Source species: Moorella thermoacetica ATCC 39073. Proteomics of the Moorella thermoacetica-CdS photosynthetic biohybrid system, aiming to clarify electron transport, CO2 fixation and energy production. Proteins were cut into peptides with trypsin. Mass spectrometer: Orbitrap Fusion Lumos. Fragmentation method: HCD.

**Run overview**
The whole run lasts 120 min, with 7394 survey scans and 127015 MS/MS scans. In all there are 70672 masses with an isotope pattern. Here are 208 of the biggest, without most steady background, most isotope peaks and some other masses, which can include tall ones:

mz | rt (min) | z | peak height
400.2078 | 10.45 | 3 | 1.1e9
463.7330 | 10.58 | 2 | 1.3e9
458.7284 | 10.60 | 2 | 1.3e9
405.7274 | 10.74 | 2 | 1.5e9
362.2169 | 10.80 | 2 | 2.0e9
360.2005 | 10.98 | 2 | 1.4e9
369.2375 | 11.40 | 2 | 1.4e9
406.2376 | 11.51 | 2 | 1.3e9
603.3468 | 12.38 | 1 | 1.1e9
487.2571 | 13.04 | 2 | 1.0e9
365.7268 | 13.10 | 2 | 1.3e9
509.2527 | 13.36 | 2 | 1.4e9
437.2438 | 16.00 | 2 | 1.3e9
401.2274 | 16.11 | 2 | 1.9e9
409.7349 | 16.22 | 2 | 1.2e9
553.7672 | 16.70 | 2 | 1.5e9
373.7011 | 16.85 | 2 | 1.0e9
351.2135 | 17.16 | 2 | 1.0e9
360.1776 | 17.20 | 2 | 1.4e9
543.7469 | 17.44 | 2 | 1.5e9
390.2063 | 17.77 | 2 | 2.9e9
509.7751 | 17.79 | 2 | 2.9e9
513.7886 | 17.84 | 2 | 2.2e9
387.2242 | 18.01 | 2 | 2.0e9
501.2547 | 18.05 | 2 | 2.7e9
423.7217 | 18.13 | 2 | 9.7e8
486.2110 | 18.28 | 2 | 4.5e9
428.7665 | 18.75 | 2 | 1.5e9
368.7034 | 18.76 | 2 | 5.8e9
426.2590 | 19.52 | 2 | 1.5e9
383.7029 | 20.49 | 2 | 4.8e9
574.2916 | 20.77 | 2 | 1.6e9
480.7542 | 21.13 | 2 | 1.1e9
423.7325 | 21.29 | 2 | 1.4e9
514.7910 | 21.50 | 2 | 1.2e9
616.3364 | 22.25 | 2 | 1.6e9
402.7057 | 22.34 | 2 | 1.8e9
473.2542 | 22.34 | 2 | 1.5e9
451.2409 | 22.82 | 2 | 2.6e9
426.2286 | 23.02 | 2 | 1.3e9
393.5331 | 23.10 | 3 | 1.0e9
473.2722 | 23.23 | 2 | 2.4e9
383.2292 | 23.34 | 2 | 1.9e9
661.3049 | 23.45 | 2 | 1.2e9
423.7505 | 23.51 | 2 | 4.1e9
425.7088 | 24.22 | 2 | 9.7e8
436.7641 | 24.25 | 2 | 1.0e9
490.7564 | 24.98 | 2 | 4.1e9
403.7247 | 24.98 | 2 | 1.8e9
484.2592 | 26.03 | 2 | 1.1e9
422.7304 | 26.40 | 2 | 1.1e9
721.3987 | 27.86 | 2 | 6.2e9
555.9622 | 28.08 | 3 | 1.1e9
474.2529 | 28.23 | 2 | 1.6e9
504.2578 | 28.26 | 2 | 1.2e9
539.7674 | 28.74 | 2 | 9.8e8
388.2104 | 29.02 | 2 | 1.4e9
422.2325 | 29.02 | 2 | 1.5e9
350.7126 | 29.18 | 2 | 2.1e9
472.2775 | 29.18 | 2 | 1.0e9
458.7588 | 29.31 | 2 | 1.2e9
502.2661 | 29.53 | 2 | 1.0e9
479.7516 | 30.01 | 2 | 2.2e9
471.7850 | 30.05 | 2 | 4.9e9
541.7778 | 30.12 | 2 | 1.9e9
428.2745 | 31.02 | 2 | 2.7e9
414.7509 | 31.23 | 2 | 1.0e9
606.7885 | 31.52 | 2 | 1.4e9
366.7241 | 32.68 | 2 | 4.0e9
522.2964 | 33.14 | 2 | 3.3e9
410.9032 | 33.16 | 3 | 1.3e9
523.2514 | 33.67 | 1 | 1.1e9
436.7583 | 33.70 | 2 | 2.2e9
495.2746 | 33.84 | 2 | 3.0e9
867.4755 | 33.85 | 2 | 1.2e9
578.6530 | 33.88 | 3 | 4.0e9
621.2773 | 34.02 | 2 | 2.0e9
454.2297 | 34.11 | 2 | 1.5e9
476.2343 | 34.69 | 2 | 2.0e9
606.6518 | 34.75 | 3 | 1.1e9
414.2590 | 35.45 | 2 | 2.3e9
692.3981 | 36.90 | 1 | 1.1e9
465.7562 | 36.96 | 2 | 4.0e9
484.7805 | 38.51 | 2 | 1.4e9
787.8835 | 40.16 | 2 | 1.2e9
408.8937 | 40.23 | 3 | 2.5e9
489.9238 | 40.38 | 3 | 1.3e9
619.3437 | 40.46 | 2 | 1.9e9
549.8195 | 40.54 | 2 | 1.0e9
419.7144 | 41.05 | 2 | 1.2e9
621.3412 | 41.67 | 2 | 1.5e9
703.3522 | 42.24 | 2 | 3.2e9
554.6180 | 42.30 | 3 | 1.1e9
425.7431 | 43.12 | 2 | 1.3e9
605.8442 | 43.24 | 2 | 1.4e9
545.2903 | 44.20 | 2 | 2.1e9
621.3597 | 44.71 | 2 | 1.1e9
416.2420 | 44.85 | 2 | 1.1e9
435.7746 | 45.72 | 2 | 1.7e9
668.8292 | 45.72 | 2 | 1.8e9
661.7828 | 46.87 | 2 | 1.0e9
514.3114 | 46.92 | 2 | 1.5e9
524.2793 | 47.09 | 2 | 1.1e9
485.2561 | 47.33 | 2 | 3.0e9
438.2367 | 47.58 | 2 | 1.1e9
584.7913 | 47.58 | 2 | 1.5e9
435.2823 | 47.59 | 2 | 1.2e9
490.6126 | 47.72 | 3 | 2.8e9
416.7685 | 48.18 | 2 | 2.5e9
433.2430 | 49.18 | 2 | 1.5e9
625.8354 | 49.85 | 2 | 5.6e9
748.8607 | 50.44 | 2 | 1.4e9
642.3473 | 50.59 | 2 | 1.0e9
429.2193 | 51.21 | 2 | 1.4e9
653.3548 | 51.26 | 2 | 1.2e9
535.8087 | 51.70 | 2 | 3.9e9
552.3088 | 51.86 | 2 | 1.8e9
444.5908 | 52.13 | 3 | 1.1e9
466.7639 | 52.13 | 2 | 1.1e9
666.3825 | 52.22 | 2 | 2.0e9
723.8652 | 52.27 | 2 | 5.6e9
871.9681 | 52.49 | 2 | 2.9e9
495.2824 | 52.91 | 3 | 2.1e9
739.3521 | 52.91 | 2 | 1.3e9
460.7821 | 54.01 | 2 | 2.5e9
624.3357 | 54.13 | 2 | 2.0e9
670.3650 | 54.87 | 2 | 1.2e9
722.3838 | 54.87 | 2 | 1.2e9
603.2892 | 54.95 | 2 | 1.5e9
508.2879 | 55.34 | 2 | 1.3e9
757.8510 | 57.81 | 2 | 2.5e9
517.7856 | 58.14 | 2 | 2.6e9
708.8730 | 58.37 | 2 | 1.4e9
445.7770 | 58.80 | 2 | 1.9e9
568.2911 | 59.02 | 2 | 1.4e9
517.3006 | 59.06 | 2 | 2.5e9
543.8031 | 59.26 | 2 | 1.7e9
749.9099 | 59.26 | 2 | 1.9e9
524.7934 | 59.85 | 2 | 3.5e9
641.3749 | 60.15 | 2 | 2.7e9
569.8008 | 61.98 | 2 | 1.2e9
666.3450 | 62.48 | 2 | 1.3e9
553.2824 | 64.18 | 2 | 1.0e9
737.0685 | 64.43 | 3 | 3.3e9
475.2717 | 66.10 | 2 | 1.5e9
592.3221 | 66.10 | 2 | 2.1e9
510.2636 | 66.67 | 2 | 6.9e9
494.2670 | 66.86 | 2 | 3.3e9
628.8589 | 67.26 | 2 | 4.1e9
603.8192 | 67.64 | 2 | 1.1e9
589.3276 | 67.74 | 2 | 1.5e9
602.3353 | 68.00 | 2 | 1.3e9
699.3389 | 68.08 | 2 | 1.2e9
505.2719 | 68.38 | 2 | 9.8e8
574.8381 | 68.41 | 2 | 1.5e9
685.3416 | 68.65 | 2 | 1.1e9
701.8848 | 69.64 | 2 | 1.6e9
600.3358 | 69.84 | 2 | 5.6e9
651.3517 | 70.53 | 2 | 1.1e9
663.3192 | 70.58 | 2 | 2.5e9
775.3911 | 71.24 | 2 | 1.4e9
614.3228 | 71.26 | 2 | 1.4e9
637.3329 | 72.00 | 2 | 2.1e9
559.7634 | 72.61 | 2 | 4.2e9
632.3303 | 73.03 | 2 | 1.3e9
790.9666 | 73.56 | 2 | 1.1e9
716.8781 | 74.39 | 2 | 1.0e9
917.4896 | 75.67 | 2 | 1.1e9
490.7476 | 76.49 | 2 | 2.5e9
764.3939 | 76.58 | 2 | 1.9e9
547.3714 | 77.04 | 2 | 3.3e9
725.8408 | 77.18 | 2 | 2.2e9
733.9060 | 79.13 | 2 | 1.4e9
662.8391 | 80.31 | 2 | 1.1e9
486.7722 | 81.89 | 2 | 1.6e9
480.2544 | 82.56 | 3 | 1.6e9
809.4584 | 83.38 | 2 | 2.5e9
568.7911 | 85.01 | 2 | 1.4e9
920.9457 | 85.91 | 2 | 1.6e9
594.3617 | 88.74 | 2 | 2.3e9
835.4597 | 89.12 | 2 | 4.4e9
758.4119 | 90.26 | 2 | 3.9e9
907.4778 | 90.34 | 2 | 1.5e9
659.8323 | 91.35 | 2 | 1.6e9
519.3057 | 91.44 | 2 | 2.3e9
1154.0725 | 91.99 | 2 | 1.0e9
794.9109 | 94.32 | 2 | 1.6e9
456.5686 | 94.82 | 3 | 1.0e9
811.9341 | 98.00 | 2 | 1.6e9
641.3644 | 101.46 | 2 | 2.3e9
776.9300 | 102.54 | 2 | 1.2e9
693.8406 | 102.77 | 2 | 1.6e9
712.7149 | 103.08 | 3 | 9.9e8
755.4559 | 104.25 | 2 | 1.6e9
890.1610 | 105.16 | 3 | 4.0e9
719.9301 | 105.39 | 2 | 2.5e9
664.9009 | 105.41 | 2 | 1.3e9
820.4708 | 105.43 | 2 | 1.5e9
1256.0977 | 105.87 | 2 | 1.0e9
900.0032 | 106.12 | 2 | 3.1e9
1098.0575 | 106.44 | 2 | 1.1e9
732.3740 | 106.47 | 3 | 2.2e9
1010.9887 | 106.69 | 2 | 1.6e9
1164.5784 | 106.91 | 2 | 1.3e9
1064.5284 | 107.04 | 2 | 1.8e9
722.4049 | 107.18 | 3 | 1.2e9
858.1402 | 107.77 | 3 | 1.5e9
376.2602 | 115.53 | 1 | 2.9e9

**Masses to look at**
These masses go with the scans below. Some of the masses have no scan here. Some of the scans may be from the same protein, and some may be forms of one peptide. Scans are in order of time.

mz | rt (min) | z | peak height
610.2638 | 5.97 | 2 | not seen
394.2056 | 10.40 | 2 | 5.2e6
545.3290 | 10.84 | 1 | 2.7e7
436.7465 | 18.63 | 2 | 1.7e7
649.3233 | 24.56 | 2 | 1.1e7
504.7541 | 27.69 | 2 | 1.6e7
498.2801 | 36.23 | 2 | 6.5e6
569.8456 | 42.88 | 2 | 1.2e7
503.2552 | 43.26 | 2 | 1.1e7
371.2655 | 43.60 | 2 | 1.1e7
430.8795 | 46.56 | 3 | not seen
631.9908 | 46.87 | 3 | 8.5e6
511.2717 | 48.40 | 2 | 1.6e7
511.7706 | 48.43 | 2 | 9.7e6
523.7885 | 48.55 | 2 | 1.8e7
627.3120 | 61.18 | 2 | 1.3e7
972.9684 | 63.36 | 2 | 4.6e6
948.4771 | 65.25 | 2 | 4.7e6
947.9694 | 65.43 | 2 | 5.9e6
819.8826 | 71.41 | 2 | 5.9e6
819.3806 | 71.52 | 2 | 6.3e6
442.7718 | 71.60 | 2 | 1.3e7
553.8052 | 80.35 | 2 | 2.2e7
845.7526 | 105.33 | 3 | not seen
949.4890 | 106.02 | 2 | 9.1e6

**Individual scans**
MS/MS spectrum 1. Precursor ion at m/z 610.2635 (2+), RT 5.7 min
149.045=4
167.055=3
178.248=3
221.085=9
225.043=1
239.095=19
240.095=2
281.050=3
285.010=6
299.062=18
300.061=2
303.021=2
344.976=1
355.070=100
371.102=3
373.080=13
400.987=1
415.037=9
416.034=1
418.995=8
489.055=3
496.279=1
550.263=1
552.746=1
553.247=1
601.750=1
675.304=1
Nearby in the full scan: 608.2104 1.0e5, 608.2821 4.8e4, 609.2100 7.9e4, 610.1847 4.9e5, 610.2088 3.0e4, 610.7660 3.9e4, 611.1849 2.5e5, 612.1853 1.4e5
Likeliest peptide: DGEDKDQEQR
Conf.: 60%
From: DNA topoisomerase 1 (topA, Q2RJP9), if the peptide is right
Fragment matches: 675.30 -> y5, 552.75 -> y9++, 601.75 -> precursor-NH3++, 553.25 -> y9++ iso1

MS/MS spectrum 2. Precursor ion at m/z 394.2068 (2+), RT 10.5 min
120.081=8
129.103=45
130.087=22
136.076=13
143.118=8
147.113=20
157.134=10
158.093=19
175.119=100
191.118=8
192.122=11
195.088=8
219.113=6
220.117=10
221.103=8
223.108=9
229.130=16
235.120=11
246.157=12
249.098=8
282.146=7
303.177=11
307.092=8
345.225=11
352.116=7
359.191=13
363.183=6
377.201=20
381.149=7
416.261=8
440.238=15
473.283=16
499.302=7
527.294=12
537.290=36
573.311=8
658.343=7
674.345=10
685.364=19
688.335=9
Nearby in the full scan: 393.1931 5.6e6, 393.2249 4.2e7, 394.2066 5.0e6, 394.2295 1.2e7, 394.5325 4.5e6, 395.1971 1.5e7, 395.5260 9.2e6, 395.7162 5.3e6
Likeliest peptide: VDAQQAR
Conf.: 95%
From: DNA topoisomerase 1 (topA, Q2RJP9)
Fragment matches: 175.12 -> y1, 246.16 -> y2, 573.31 -> y5, 688.34 -> y6, 158.09 -> y1-NH3, 229.13 -> y2-NH3

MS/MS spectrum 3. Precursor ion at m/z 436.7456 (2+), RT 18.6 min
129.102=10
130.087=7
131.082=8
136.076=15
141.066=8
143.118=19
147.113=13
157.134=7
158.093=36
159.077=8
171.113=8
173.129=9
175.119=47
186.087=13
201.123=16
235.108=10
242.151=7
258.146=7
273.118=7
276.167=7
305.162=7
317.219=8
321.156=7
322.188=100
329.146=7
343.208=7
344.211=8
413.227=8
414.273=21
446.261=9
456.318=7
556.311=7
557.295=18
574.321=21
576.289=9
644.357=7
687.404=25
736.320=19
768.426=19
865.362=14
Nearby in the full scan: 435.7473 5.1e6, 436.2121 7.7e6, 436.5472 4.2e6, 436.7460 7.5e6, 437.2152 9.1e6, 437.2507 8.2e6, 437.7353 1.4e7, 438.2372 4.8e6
Likeliest peptide: NAIQEAVK
Conf.: 99%
From: DNA topoisomerase 1 (topA, Q2RJP9)
Fragment matches: 147.11 -> y1, 317.22 -> y3, 446.26 -> y4, 574.32 -> y5, 687.40 -> y6, 186.09 -> b2, 129.10 -> y1-H2O, 130.09 -> y1-NH3, 556.31 -> y5-H2O, 557.30 -> y5-NH3, 158.09 -> a2, 329.15 -> int(QEA)

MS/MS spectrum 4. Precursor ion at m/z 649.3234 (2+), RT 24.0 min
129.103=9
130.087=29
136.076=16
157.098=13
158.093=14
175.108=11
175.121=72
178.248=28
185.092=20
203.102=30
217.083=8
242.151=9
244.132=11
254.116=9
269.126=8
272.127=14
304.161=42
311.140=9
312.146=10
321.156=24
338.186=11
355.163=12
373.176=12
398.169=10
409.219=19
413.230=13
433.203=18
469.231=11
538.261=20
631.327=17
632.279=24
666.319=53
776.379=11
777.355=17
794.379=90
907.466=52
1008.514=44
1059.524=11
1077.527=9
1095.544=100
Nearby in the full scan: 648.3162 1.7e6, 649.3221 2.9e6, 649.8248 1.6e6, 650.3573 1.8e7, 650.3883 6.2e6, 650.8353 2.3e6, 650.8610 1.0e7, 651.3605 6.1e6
Likeliest peptide: TTSTLQQEAYR
Conf.: 99%
From: DNA topoisomerase 1 (topA, Q2RJP9)
Fragment matches: 175.12 -> y1, 338.19 -> y2, 409.22 -> y3, 538.26 -> y4, 666.32 -> y5, 794.38 -> y6, 907.47 -> y7, 1008.51 -> y8, 1095.54 -> y9, 203.10 -> b2, 158.09 -> y1-NH3, 321.16 -> y2-NH3, 776.38 -> y6-H2O, 777.36 -> y6-NH3, 1077.53 -> y9-H2O, 185.09 -> b2-H2O, 272.13 -> b3-H2O, 373.18 -> b4-H2O, 175.11 -> a2, 242.15 -> int(LQ), 136.08 -> Y immonium

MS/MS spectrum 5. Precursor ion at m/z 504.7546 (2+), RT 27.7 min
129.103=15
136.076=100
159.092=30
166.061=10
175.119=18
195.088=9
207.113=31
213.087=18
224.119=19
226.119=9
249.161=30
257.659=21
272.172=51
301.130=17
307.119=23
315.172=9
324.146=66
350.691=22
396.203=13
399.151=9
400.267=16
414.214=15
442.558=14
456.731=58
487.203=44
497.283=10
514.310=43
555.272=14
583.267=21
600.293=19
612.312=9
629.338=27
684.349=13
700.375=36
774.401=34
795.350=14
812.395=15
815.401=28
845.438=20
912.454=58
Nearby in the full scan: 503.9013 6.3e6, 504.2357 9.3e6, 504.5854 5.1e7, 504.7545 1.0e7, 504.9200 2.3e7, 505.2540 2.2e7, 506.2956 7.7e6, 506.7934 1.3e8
Likeliest peptide: YAGEDLNVK
Conf.: 90%
From: DNA topoisomerase 1 (topA, Q2RJP9)
Fragment matches: 774.40 -> y7, 845.44 -> y8, 129.10 -> y1-H2O, 414.21 -> y8-H2O++, 207.11 -> a2, 136.08 -> Y immonium
Further peaks fit a co-eluting peptide: WHYIPDADNKPR/3 at m/z 504.58, with 175.12 -> y1, 272.17 -> y2, 324.15 -> b2, 400.27 -> y3, 514.31 -> y4, 600.29 -> b4, 629.34 -> y5, 700.38 -> y6, 815.40 -> y7, 912.45 -> y8

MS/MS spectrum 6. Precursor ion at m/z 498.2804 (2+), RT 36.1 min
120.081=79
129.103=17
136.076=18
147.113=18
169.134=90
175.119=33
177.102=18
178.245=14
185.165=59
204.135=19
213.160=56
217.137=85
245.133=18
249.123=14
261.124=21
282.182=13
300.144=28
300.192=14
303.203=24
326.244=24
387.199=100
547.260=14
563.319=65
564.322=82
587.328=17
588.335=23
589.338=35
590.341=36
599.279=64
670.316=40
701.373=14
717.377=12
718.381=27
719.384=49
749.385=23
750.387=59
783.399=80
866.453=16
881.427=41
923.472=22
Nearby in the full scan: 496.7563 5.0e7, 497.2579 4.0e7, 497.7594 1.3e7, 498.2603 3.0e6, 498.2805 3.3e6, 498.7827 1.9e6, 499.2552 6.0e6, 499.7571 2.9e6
Likeliest peptide: VLLAPDPDR
Conf.: 99%
From: DNA topoisomerase 1 (topA, Q2RJP9)
Fragment matches: 175.12 -> y1, 387.20 -> y3, 599.28 -> y5, 300.14 -> y5++, 670.32 -> y6, 783.40 -> y7, 213.16 -> b2, 326.24 -> b3, 185.17 -> a2, 282.18 -> int(LAP)

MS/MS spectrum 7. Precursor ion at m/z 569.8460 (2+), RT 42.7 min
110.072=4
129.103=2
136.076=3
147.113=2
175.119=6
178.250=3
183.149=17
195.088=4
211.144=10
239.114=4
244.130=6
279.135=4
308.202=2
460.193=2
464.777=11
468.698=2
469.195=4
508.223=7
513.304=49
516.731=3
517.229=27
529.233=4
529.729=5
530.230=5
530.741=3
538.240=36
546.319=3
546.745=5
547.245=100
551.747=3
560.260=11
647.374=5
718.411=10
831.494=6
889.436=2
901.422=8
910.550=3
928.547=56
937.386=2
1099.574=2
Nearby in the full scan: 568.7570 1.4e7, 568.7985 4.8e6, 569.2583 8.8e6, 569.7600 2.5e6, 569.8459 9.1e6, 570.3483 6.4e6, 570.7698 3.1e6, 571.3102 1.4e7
Likeliest peptide: LPPLATGQTLK
Conf.: 99%
From: DNA topoisomerase 1 (topA, Q2RJP9)
Fragment matches: 147.11 -> y1, 647.37 -> y6, 718.41 -> y7, 831.49 -> y8, 928.55 -> y9, 464.78 -> y9++, 513.30 -> y10++, 211.14 -> b2, 129.10 -> y1-H2O, 183.15 -> a2

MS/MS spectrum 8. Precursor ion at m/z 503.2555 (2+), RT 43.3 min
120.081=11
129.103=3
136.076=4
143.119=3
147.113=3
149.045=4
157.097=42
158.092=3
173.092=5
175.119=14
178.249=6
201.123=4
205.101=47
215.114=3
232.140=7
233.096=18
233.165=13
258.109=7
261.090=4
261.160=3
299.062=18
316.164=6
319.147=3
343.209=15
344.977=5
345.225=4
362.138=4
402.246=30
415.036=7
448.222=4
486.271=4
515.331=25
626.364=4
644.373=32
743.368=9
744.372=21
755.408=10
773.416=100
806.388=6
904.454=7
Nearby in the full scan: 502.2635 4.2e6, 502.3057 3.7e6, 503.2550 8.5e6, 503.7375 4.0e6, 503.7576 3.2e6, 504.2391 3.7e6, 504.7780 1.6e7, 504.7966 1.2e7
Likeliest peptide: TMEELGIGR
Conf.: 99%
From: DNA topoisomerase 1 (topA, Q2RJP9)
Fragment matches: 175.12 -> y1, 232.14 -> y2, 345.23 -> y3, 402.25 -> y4, 515.33 -> y5, 644.37 -> y6, 773.42 -> y7, 904.45 -> y8, 233.10 -> b2, 362.14 -> b3, 158.09 -> y1-NH3, 215.11 -> y2-NH3, 626.36 -> y6-H2O, 755.41 -> y7-H2O, 205.10 -> a2, 261.09 -> int(ME)

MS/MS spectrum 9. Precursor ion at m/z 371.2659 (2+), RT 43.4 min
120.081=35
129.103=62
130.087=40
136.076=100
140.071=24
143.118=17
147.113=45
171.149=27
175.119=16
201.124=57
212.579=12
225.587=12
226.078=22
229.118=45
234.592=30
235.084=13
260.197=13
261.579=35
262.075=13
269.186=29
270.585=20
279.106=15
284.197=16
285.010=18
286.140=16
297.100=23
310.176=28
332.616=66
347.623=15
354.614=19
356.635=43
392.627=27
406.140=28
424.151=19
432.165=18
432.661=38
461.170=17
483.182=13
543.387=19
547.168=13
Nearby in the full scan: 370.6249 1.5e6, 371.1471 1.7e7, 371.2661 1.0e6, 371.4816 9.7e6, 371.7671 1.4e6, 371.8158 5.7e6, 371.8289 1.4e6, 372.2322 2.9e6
Likeliest peptide: VVVALLK
Conf.: 90%
From: DNA topoisomerase 1 (topA, Q2RJP9)
Fragment matches: 147.11 -> y1, 260.20 -> y2, 543.39 -> y5, 129.10 -> y1-H2O, 130.09 -> y1-NH3, 171.15 -> a2

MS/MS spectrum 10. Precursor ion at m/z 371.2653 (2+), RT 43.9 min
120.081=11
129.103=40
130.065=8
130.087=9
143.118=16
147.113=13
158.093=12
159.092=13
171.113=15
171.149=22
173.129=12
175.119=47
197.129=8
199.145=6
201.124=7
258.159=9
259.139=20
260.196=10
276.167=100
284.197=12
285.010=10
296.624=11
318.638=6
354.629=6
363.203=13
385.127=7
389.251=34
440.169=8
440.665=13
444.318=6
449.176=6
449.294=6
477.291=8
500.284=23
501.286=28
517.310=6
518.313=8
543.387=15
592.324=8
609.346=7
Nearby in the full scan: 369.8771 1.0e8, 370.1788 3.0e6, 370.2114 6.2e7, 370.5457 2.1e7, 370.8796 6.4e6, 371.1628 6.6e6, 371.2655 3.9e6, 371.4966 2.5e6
Same precursor as scan 9. The peaks in common include that scan's y1, y2 and y5.
Likeliest peptide: VVVALLK
Conf.: 90%
From: DNA topoisomerase 1 (topA, Q2RJP9)
Fragment matches: 147.11 -> y1, 260.20 -> y2, 444.32 -> y4, 543.39 -> y5, 199.15 -> b2, 129.10 -> y1-H2O, 130.09 -> y1-NH3, 171.15 -> a2

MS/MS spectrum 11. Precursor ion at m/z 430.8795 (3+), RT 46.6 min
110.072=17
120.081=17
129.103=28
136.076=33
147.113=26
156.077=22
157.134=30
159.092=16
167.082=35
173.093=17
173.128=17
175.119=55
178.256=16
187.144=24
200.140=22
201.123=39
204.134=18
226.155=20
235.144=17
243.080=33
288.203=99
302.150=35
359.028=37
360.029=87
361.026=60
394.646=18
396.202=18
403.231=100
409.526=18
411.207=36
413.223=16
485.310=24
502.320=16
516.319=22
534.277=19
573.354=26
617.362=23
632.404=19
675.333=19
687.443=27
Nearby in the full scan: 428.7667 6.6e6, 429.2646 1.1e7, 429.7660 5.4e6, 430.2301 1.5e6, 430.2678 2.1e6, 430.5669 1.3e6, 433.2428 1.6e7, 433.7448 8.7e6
Likeliest peptide: EGEAIAWHLQH
Conf.: 40%
From: DNA topoisomerase 1 (topA, Q2RJP9), if the peptide is right
Fragment matches: 156.08 -> y1, 534.28 -> y4, 396.20 -> y6++, 110.07 -> H immonium, 159.09 -> W immonium

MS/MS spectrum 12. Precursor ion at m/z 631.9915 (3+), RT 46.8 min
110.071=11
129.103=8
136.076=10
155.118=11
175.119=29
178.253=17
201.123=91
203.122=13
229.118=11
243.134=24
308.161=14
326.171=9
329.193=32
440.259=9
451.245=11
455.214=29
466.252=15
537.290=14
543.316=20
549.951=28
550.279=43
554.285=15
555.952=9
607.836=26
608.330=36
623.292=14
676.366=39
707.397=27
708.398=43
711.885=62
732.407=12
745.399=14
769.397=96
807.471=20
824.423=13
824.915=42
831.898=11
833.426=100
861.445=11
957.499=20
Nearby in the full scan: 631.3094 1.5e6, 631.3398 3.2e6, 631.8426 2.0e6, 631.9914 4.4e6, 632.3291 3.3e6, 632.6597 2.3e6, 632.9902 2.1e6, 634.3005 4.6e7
Likeliest peptide: DIQDAHEAIRPTSVWR
Conf.: 99%
From: DNA topoisomerase 1 (topA, Q2RJP9)
Fragment matches: 175.12 -> y1, 745.40 -> y6, 543.32 -> y9++, 607.84 -> y10++, 676.37 -> y11++, 711.89 -> y12++, 769.40 -> y13++, 833.43 -> y14++, 555.95 -> y14+++, 229.12 -> b2, 824.42 -> y14-H2O++, 824.92 -> y14-NH3++, 201.12 -> a2, 110.07 -> H immonium

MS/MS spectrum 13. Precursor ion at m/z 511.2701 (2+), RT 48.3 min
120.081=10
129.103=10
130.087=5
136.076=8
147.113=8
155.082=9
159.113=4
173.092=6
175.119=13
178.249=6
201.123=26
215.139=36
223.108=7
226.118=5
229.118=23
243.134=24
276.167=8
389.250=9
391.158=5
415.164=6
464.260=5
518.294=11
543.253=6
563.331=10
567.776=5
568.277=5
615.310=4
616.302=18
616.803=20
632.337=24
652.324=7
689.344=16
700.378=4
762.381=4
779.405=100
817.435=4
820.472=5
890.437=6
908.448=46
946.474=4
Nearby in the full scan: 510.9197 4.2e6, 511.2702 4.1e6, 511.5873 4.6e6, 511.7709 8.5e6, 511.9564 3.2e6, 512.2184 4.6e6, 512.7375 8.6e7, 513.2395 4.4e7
Likeliest peptide: IEFNEITR
Conf.: 99%
From: DNA topoisomerase 1 (topA, Q2RJP9)
Fragment matches: 175.12 -> y1, 276.17 -> y2, 389.25 -> y3, 518.29 -> y4, 632.34 -> y5, 779.41 -> y6, 908.45 -> y7, 243.13 -> b2, 615.31 -> y5-NH3, 762.38 -> y6-NH3, 890.44 -> y7-H2O, 215.14 -> a2, 391.16 -> int(EFN), 120.08 -> F immonium

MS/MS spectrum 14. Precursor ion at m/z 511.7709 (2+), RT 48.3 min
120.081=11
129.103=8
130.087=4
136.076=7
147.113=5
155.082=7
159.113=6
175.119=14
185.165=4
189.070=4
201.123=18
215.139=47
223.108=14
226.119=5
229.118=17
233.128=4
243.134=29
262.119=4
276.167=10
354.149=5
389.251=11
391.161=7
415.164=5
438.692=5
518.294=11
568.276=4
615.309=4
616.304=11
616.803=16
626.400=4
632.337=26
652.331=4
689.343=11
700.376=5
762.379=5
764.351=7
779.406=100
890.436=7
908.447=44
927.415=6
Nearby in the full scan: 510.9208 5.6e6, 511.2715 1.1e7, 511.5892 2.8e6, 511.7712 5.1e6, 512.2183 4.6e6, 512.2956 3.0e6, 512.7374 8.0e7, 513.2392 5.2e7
Likeliest peptide: IEFNEITR selected as M+1
Conf.: 99%
From: DNA topoisomerase 1 (topA, Q2RJP9)
Fragment matches: 175.12 -> y1, 276.17 -> y2, 389.25 -> y3, 518.29 -> y4, 632.34 -> y5, 779.41 -> y6, 908.45 -> y7, 243.13 -> b2, 615.31 -> y5-NH3, 762.38 -> y6-NH3, 890.44 -> y7-H2O, 215.14 -> a2, 262.12 -> int(FN), 391.16 -> int(EFN), 120.08 -> F immonium

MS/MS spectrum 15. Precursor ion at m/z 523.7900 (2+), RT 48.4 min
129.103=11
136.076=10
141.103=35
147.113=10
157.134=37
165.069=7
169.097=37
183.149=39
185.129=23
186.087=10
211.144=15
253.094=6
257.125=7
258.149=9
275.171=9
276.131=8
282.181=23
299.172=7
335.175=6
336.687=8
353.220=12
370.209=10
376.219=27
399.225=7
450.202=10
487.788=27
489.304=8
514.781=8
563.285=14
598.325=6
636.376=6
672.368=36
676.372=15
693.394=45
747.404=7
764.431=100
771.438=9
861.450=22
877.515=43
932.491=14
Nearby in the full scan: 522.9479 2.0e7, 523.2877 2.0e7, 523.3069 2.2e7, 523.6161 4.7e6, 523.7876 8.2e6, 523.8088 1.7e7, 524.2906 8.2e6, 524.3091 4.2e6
Likeliest peptide: QFVPTELGR
Conf.: 85%
From: DNA topoisomerase 1 (topA, Q2RJP9)
Fragment matches: 672.37 -> y6, 336.69 -> y6++, 771.44 -> y7, 276.13 -> b2, 514.78 -> precursor-H2O++
Further peaks fit a co-eluting peptide: APIAGFITQK/2 at m/z 523.31, with 147.11 -> y1, 169.10 -> b2, 275.17 -> y2, 282.18 -> b3, 353.22 -> b4, 376.22 -> y3, 489.30 -> y4, 693.39 -> y6, 764.43 -> y7, 877.52 -> y8

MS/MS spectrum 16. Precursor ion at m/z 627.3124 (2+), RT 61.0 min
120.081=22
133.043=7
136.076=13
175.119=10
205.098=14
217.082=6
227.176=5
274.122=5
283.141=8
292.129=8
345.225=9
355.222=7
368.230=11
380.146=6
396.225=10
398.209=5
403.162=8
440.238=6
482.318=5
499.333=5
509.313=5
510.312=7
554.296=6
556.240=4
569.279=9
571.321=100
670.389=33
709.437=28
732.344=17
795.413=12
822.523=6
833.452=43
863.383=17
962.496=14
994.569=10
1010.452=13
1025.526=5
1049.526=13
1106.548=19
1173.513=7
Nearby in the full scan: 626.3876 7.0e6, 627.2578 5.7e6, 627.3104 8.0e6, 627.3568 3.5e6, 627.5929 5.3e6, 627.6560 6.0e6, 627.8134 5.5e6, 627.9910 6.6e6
Likeliest peptide: FGSEYVPEGLR
Conf.: 99%
From: DNA topoisomerase 1 (topA, Q2RJP9)
Fragment matches: 175.12 -> y1, 345.23 -> y3, 571.32 -> y5, 670.39 -> y6, 833.45 -> y7, 962.50 -> y8, 1049.53 -> y9, 1106.55 -> y10, 205.10 -> b2, 292.13 -> b3, 554.30 -> y5-NH3, 274.12 -> b3-H2O, 403.16 -> b4-H2O, 217.08 -> int(SE), 380.15 -> int(SEY), 120.08 -> F immonium, 136.08 -> Y immonium

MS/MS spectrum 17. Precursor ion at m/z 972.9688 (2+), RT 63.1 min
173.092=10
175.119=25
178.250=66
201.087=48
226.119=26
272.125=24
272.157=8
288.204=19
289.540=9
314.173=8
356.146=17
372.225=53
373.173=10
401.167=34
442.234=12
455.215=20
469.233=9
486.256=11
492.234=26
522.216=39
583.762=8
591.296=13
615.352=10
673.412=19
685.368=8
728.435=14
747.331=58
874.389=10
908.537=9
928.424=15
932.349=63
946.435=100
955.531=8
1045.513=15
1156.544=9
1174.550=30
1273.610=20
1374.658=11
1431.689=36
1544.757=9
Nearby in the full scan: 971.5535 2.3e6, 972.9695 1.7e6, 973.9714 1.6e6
Likeliest peptide: AEAEIGTVEVPEEVSEEK
Conf.: 99%
From: DNA topoisomerase 1 (topA, Q2RJP9)
Fragment matches: 492.23 -> y4, 591.30 -> y5, 946.44 -> y8, 1045.51 -> y9, 1174.55 -> y10, 1273.61 -> y11, 1374.66 -> y12, 1431.69 -> y13, 1544.76 -> y14, 201.09 -> b2, 272.13 -> b3, 401.17 -> b4, 928.42 -> y8-H2O, 1156.54 -> y10-H2O, 173.09 -> a2, 373.17 -> a4, 314.17 -> int(AEI), 356.15 -> int(PEE), 455.22 -> int(EVPE)

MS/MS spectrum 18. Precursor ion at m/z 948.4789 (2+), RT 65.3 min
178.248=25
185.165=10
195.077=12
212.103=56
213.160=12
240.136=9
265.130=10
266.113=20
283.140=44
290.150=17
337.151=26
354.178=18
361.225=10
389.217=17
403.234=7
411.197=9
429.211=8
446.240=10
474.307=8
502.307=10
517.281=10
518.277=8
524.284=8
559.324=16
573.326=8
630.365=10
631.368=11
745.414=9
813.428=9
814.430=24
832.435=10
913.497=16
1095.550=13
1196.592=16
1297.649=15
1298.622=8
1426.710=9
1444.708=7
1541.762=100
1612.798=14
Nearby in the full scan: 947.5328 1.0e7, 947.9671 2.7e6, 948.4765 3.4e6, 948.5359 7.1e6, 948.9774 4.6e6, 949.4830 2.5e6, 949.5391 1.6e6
Likeliest peptide: NPAAPFTTSTLQQEAYR selected as M+1
Conf.: 90%
From: DNA topoisomerase 1 (topA, Q2RJP9)
Fragment matches: 1095.55 -> y9, 1196.59 -> y10, 1297.65 -> y11, 1444.71 -> y12, 1541.76 -> y13, 1612.80 -> y14, 212.10 -> b2, 283.14 -> b3, 354.18 -> b4, 1426.71 -> y12-H2O, 195.08 -> b2-NH3, 265.13 -> b3-H2O, 266.11 -> b3-NH3, 337.15 -> b4-NH3, 240.14 -> int(PAA)

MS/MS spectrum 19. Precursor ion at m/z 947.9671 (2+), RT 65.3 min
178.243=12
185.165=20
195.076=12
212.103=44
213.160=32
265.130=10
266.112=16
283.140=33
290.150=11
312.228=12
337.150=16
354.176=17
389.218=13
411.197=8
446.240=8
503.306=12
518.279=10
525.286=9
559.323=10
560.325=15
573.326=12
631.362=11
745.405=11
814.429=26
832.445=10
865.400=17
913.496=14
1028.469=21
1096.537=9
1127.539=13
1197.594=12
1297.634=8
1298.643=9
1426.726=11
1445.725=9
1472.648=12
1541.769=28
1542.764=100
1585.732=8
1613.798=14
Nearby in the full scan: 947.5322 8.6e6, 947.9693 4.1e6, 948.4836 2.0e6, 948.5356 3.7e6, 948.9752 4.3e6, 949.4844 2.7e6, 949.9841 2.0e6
Likeliest peptide: NPAAPFTTSTLQQEAYR
Conf.: 90%
From: DNA topoisomerase 1 (topA, Q2RJP9)
Fragment matches: 1297.63 -> y11, 1541.77 -> y13, 212.10 -> b2, 283.14 -> b3, 354.18 -> b4, 195.08 -> b2-NH3, 265.13 -> b3-H2O, 266.11 -> b3-NH3, 337.15 -> b4-NH3, 1298.64 -> y11 iso1

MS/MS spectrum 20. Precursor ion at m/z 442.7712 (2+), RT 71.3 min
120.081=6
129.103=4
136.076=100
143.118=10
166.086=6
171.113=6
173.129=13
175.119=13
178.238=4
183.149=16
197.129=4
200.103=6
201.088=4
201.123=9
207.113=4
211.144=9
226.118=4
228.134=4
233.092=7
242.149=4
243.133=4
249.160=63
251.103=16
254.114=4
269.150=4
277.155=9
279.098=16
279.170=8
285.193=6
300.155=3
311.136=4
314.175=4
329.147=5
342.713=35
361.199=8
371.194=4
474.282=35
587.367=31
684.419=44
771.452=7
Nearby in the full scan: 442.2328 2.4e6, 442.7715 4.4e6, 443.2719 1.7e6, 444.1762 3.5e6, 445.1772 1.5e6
Likeliest peptide: LSPLLWR
Conf.: 99%
From: DNA topoisomerase 1 (topA, Q2RJP9)
Fragment matches: 175.12 -> y1, 361.20 -> y2, 474.28 -> y3, 587.37 -> y4, 684.42 -> y5, 342.71 -> y5++, 771.45 -> y6, 201.12 -> b2, 173.13 -> a2

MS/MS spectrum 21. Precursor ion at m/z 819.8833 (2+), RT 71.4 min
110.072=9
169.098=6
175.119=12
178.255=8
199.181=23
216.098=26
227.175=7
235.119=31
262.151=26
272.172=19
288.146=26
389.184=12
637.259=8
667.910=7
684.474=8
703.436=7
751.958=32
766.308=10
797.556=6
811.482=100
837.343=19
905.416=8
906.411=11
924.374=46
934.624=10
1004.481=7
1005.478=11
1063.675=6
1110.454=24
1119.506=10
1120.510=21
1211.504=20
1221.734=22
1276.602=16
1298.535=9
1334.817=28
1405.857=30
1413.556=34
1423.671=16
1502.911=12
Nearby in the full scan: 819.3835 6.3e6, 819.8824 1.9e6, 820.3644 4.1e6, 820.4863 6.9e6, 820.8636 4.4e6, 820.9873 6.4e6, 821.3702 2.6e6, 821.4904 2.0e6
Likeliest peptide: SQFGVDVENNFEPR selected as M+1
Conf.: 85%
From: DNA topoisomerase 1 (topA, Q2RJP9)
Fragment matches: 175.12 -> y1, 272.17 -> y2, 905.42 -> y7, 1004.48 -> y8, 1119.51 -> y9, 216.10 -> b2, 1005.48 -> y8 iso1, 1120.51 -> y9 iso1

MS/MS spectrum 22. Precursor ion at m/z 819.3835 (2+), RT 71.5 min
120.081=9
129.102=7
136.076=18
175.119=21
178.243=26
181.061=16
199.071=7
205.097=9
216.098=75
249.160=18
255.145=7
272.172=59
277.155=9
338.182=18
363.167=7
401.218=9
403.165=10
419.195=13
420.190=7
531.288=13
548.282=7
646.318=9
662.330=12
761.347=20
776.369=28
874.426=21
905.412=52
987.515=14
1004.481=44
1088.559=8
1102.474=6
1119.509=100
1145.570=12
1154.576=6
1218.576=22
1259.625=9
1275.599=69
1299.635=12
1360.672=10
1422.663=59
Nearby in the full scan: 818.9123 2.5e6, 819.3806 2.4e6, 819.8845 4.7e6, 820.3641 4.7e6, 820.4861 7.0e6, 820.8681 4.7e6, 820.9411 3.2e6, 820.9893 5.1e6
Likeliest peptide: SQFGVDVENNFEPR
Conf.: 99%
From: DNA topoisomerase 1 (topA, Q2RJP9)
Fragment matches: 175.12 -> y1, 272.17 -> y2, 401.22 -> y3, 548.28 -> y4, 662.33 -> y5, 776.37 -> y6, 905.41 -> y7, 1004.48 -> y8, 1119.51 -> y9, 1218.58 -> y10, 1275.60 -> y11, 1422.66 -> y12, 216.10 -> b2, 363.17 -> b3, 420.19 -> b4, 255.15 -> y2-NH3, 1102.47 -> y9-NH3, 199.07 -> b2-NH3, 403.17 -> b4-NH3, 205.10 -> int(FG), 419.20 -> int(FGVD), 120.08 -> F immonium

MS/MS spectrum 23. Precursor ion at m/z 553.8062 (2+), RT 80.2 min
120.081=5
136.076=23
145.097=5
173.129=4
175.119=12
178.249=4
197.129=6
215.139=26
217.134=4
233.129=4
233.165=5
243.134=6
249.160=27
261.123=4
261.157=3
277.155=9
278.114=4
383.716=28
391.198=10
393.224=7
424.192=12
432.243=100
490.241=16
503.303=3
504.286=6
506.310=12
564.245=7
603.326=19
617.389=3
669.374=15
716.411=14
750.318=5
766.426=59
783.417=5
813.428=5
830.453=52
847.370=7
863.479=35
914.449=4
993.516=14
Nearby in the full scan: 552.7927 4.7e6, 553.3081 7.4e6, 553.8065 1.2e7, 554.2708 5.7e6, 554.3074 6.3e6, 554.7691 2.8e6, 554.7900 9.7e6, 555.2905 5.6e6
Likeliest peptide: LYNLIWER
Conf.: 99%
From: DNA topoisomerase 1 (topA, Q2RJP9)
Fragment matches: 175.12 -> y1, 490.24 -> y3, 603.33 -> y4, 716.41 -> y5, 830.45 -> y6, 993.52 -> y7, 277.16 -> b2, 391.20 -> b3, 504.29 -> b4, 813.43 -> y6-NH3, 249.16 -> a2, 136.08 -> Y immonium
Further peaks fit a co-eluting peptide: ELPPYLFAR/2 at m/z 553.31, with 243.13 -> b2, 393.22 -> y3, 506.31 -> y4, 669.37 -> y5, 766.43 -> y6, 863.48 -> y7

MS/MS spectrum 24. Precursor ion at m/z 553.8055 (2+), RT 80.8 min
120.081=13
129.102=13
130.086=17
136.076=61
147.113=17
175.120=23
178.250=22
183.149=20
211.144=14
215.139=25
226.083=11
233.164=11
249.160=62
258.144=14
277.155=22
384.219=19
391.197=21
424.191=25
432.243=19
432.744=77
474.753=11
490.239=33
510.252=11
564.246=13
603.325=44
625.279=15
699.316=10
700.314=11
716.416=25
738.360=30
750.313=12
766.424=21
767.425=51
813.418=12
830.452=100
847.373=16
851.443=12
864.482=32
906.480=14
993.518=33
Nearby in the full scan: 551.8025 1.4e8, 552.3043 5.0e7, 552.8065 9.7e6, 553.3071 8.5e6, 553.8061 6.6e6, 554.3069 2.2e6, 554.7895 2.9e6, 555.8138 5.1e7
The same precursor as scan 23. The peaks in common include that scan's b2, b3, y1, y3, y4, y5, y6 and y7.
Likeliest peptide: LYNLIWER
Conf.: 99%
From: DNA topoisomerase 1 (topA, Q2RJP9)
Fragment matches: 175.12 -> y1, 490.24 -> y3, 603.33 -> y4, 716.42 -> y5, 830.45 -> y6, 993.52 -> y7, 277.16 -> b2, 391.20 -> b3, 813.42 -> y6-NH3, 249.16 -> a2, 136.08 -> Y immonium

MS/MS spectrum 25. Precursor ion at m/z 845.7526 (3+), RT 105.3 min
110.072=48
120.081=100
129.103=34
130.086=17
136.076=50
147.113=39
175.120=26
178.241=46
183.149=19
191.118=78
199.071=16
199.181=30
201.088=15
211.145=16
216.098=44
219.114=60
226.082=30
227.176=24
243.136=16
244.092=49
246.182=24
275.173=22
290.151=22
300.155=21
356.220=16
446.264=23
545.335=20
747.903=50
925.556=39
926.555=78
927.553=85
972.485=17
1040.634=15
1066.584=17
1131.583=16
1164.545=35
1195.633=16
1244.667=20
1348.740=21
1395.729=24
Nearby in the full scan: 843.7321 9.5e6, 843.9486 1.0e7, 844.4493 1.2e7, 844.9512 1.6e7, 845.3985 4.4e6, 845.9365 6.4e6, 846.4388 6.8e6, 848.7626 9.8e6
Likeliest peptide: NEGEMESILHSLEGTTYVVAEVK
Conf.: 90%
From: DNA topoisomerase 1 (topA, Q2RJP9)
Fragment matches: 147.11 -> y1, 246.18 -> y2, 446.26 -> y4, 545.34 -> y5, 1066.58 -> y10, 1195.63 -> y11, 1395.73 -> y13, 244.09 -> b2, 129.10 -> y1-H2O, 130.09 -> y1-NH3, 226.08 -> b2-H2O, 216.10 -> a2, 300.16 -> int(LEG), 110.07 -> H immonium, 136.08 -> Y immonium

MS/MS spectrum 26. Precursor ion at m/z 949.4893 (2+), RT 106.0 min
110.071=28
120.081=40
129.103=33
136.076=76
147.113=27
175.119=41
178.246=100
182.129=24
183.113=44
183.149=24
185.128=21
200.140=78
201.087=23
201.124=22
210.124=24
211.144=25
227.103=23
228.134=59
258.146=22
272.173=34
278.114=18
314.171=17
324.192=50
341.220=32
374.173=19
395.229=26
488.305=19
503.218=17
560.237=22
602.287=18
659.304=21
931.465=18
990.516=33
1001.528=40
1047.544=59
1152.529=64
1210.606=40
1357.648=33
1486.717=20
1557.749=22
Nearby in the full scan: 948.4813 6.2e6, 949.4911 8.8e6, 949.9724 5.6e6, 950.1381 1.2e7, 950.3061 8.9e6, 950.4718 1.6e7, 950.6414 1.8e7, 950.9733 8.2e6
Likeliest peptide: QVLAEFYGPFEEVLEK
Conf.: 90%
From: DNA topoisomerase 1 (topA, Q2RJP9)
Fragment matches: 147.11 -> y1, 488.31 -> y4, 990.52 -> y8, 1047.54 -> y9, 1210.61 -> y10, 1357.65 -> y11, 1486.72 -> y12, 1557.75 -> y13, 228.13 -> b2, 341.22 -> b3, 129.10 -> y1-H2O, 258.15 -> y2-H2O, 210.12 -> b2-H2O, 324.19 -> b3-NH3, 395.23 -> b4-NH3, 200.14 -> a2, 185.13 -> int(LA), 201.09 -> int(AE), 314.17 -> int(LAE), 374.17 -> int(PFE), 503.22 -> int(PFEE), 602.29 -> int(PFEEV), 120.08 -> F immonium, 136.08 -> Y immonium

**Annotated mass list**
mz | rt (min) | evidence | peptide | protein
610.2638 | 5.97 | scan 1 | DGEDKDQEQR (uncertain) | topA, if the peptide is right
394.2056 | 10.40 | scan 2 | VDAQQAR | topA
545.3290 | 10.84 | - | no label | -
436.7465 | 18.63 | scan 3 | NAIQEAVK | topA
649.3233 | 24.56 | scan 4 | TTSTLQQEAYR | topA
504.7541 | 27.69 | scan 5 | YAGEDLNVK | topA
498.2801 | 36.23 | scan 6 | VLLAPDPDR | topA
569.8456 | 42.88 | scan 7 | LPPLATGQTLK | topA
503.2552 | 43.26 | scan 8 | TMEELGIGR | topA
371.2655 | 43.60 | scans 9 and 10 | VVVALLK | topA
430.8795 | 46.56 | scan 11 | EGEAIAWHLQH (only a guess) | topA, if the peptide is right
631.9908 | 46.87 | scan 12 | DIQDAHEAIRPTSVWR | topA
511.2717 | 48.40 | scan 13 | IEFNEITR | topA
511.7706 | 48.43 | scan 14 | IEFNEITR selected as M+1 | topA
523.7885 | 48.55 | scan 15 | QFVPTELGR | topA
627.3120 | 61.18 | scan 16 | FGSEYVPEGLR | topA
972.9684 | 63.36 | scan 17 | AEAEIGTVEVPEEVSEEK | topA
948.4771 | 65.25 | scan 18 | NPAAPFTTSTLQQEAYR selected as M+1 | topA
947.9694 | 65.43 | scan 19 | NPAAPFTTSTLQQEAYR | topA
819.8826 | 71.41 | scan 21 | SQFGVDVENNFEPR selected as M+1 | topA
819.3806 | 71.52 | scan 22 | SQFGVDVENNFEPR | topA
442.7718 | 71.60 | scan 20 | LSPLLWR | topA
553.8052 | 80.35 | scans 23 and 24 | LYNLIWER | topA
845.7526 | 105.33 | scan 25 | NEGEMESILHSLEGTTYVVAEVK | topA
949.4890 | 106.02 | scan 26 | QVLAEFYGPFEEVLEK | topA

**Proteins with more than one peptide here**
- Scans 2, 3, 4, 5, 6, 7, 8, 9, 10, 12, 13, 14, 15, 16, 17, 18, 19, 20, 21, 22, 23, 24, 25 and 26: 19 peptides of DNA topoisomerase 1 (topA, Q2RJP9). These scans cover residues 41-54, 78-86, 108-123, 133-139, 150-156, 213-244, 251-267, 325-335, 342-357, 373-380, 436-446, 471-479, 502-517 and 548-581 of its 697 residues. Scans 1 and 11 may belong here too.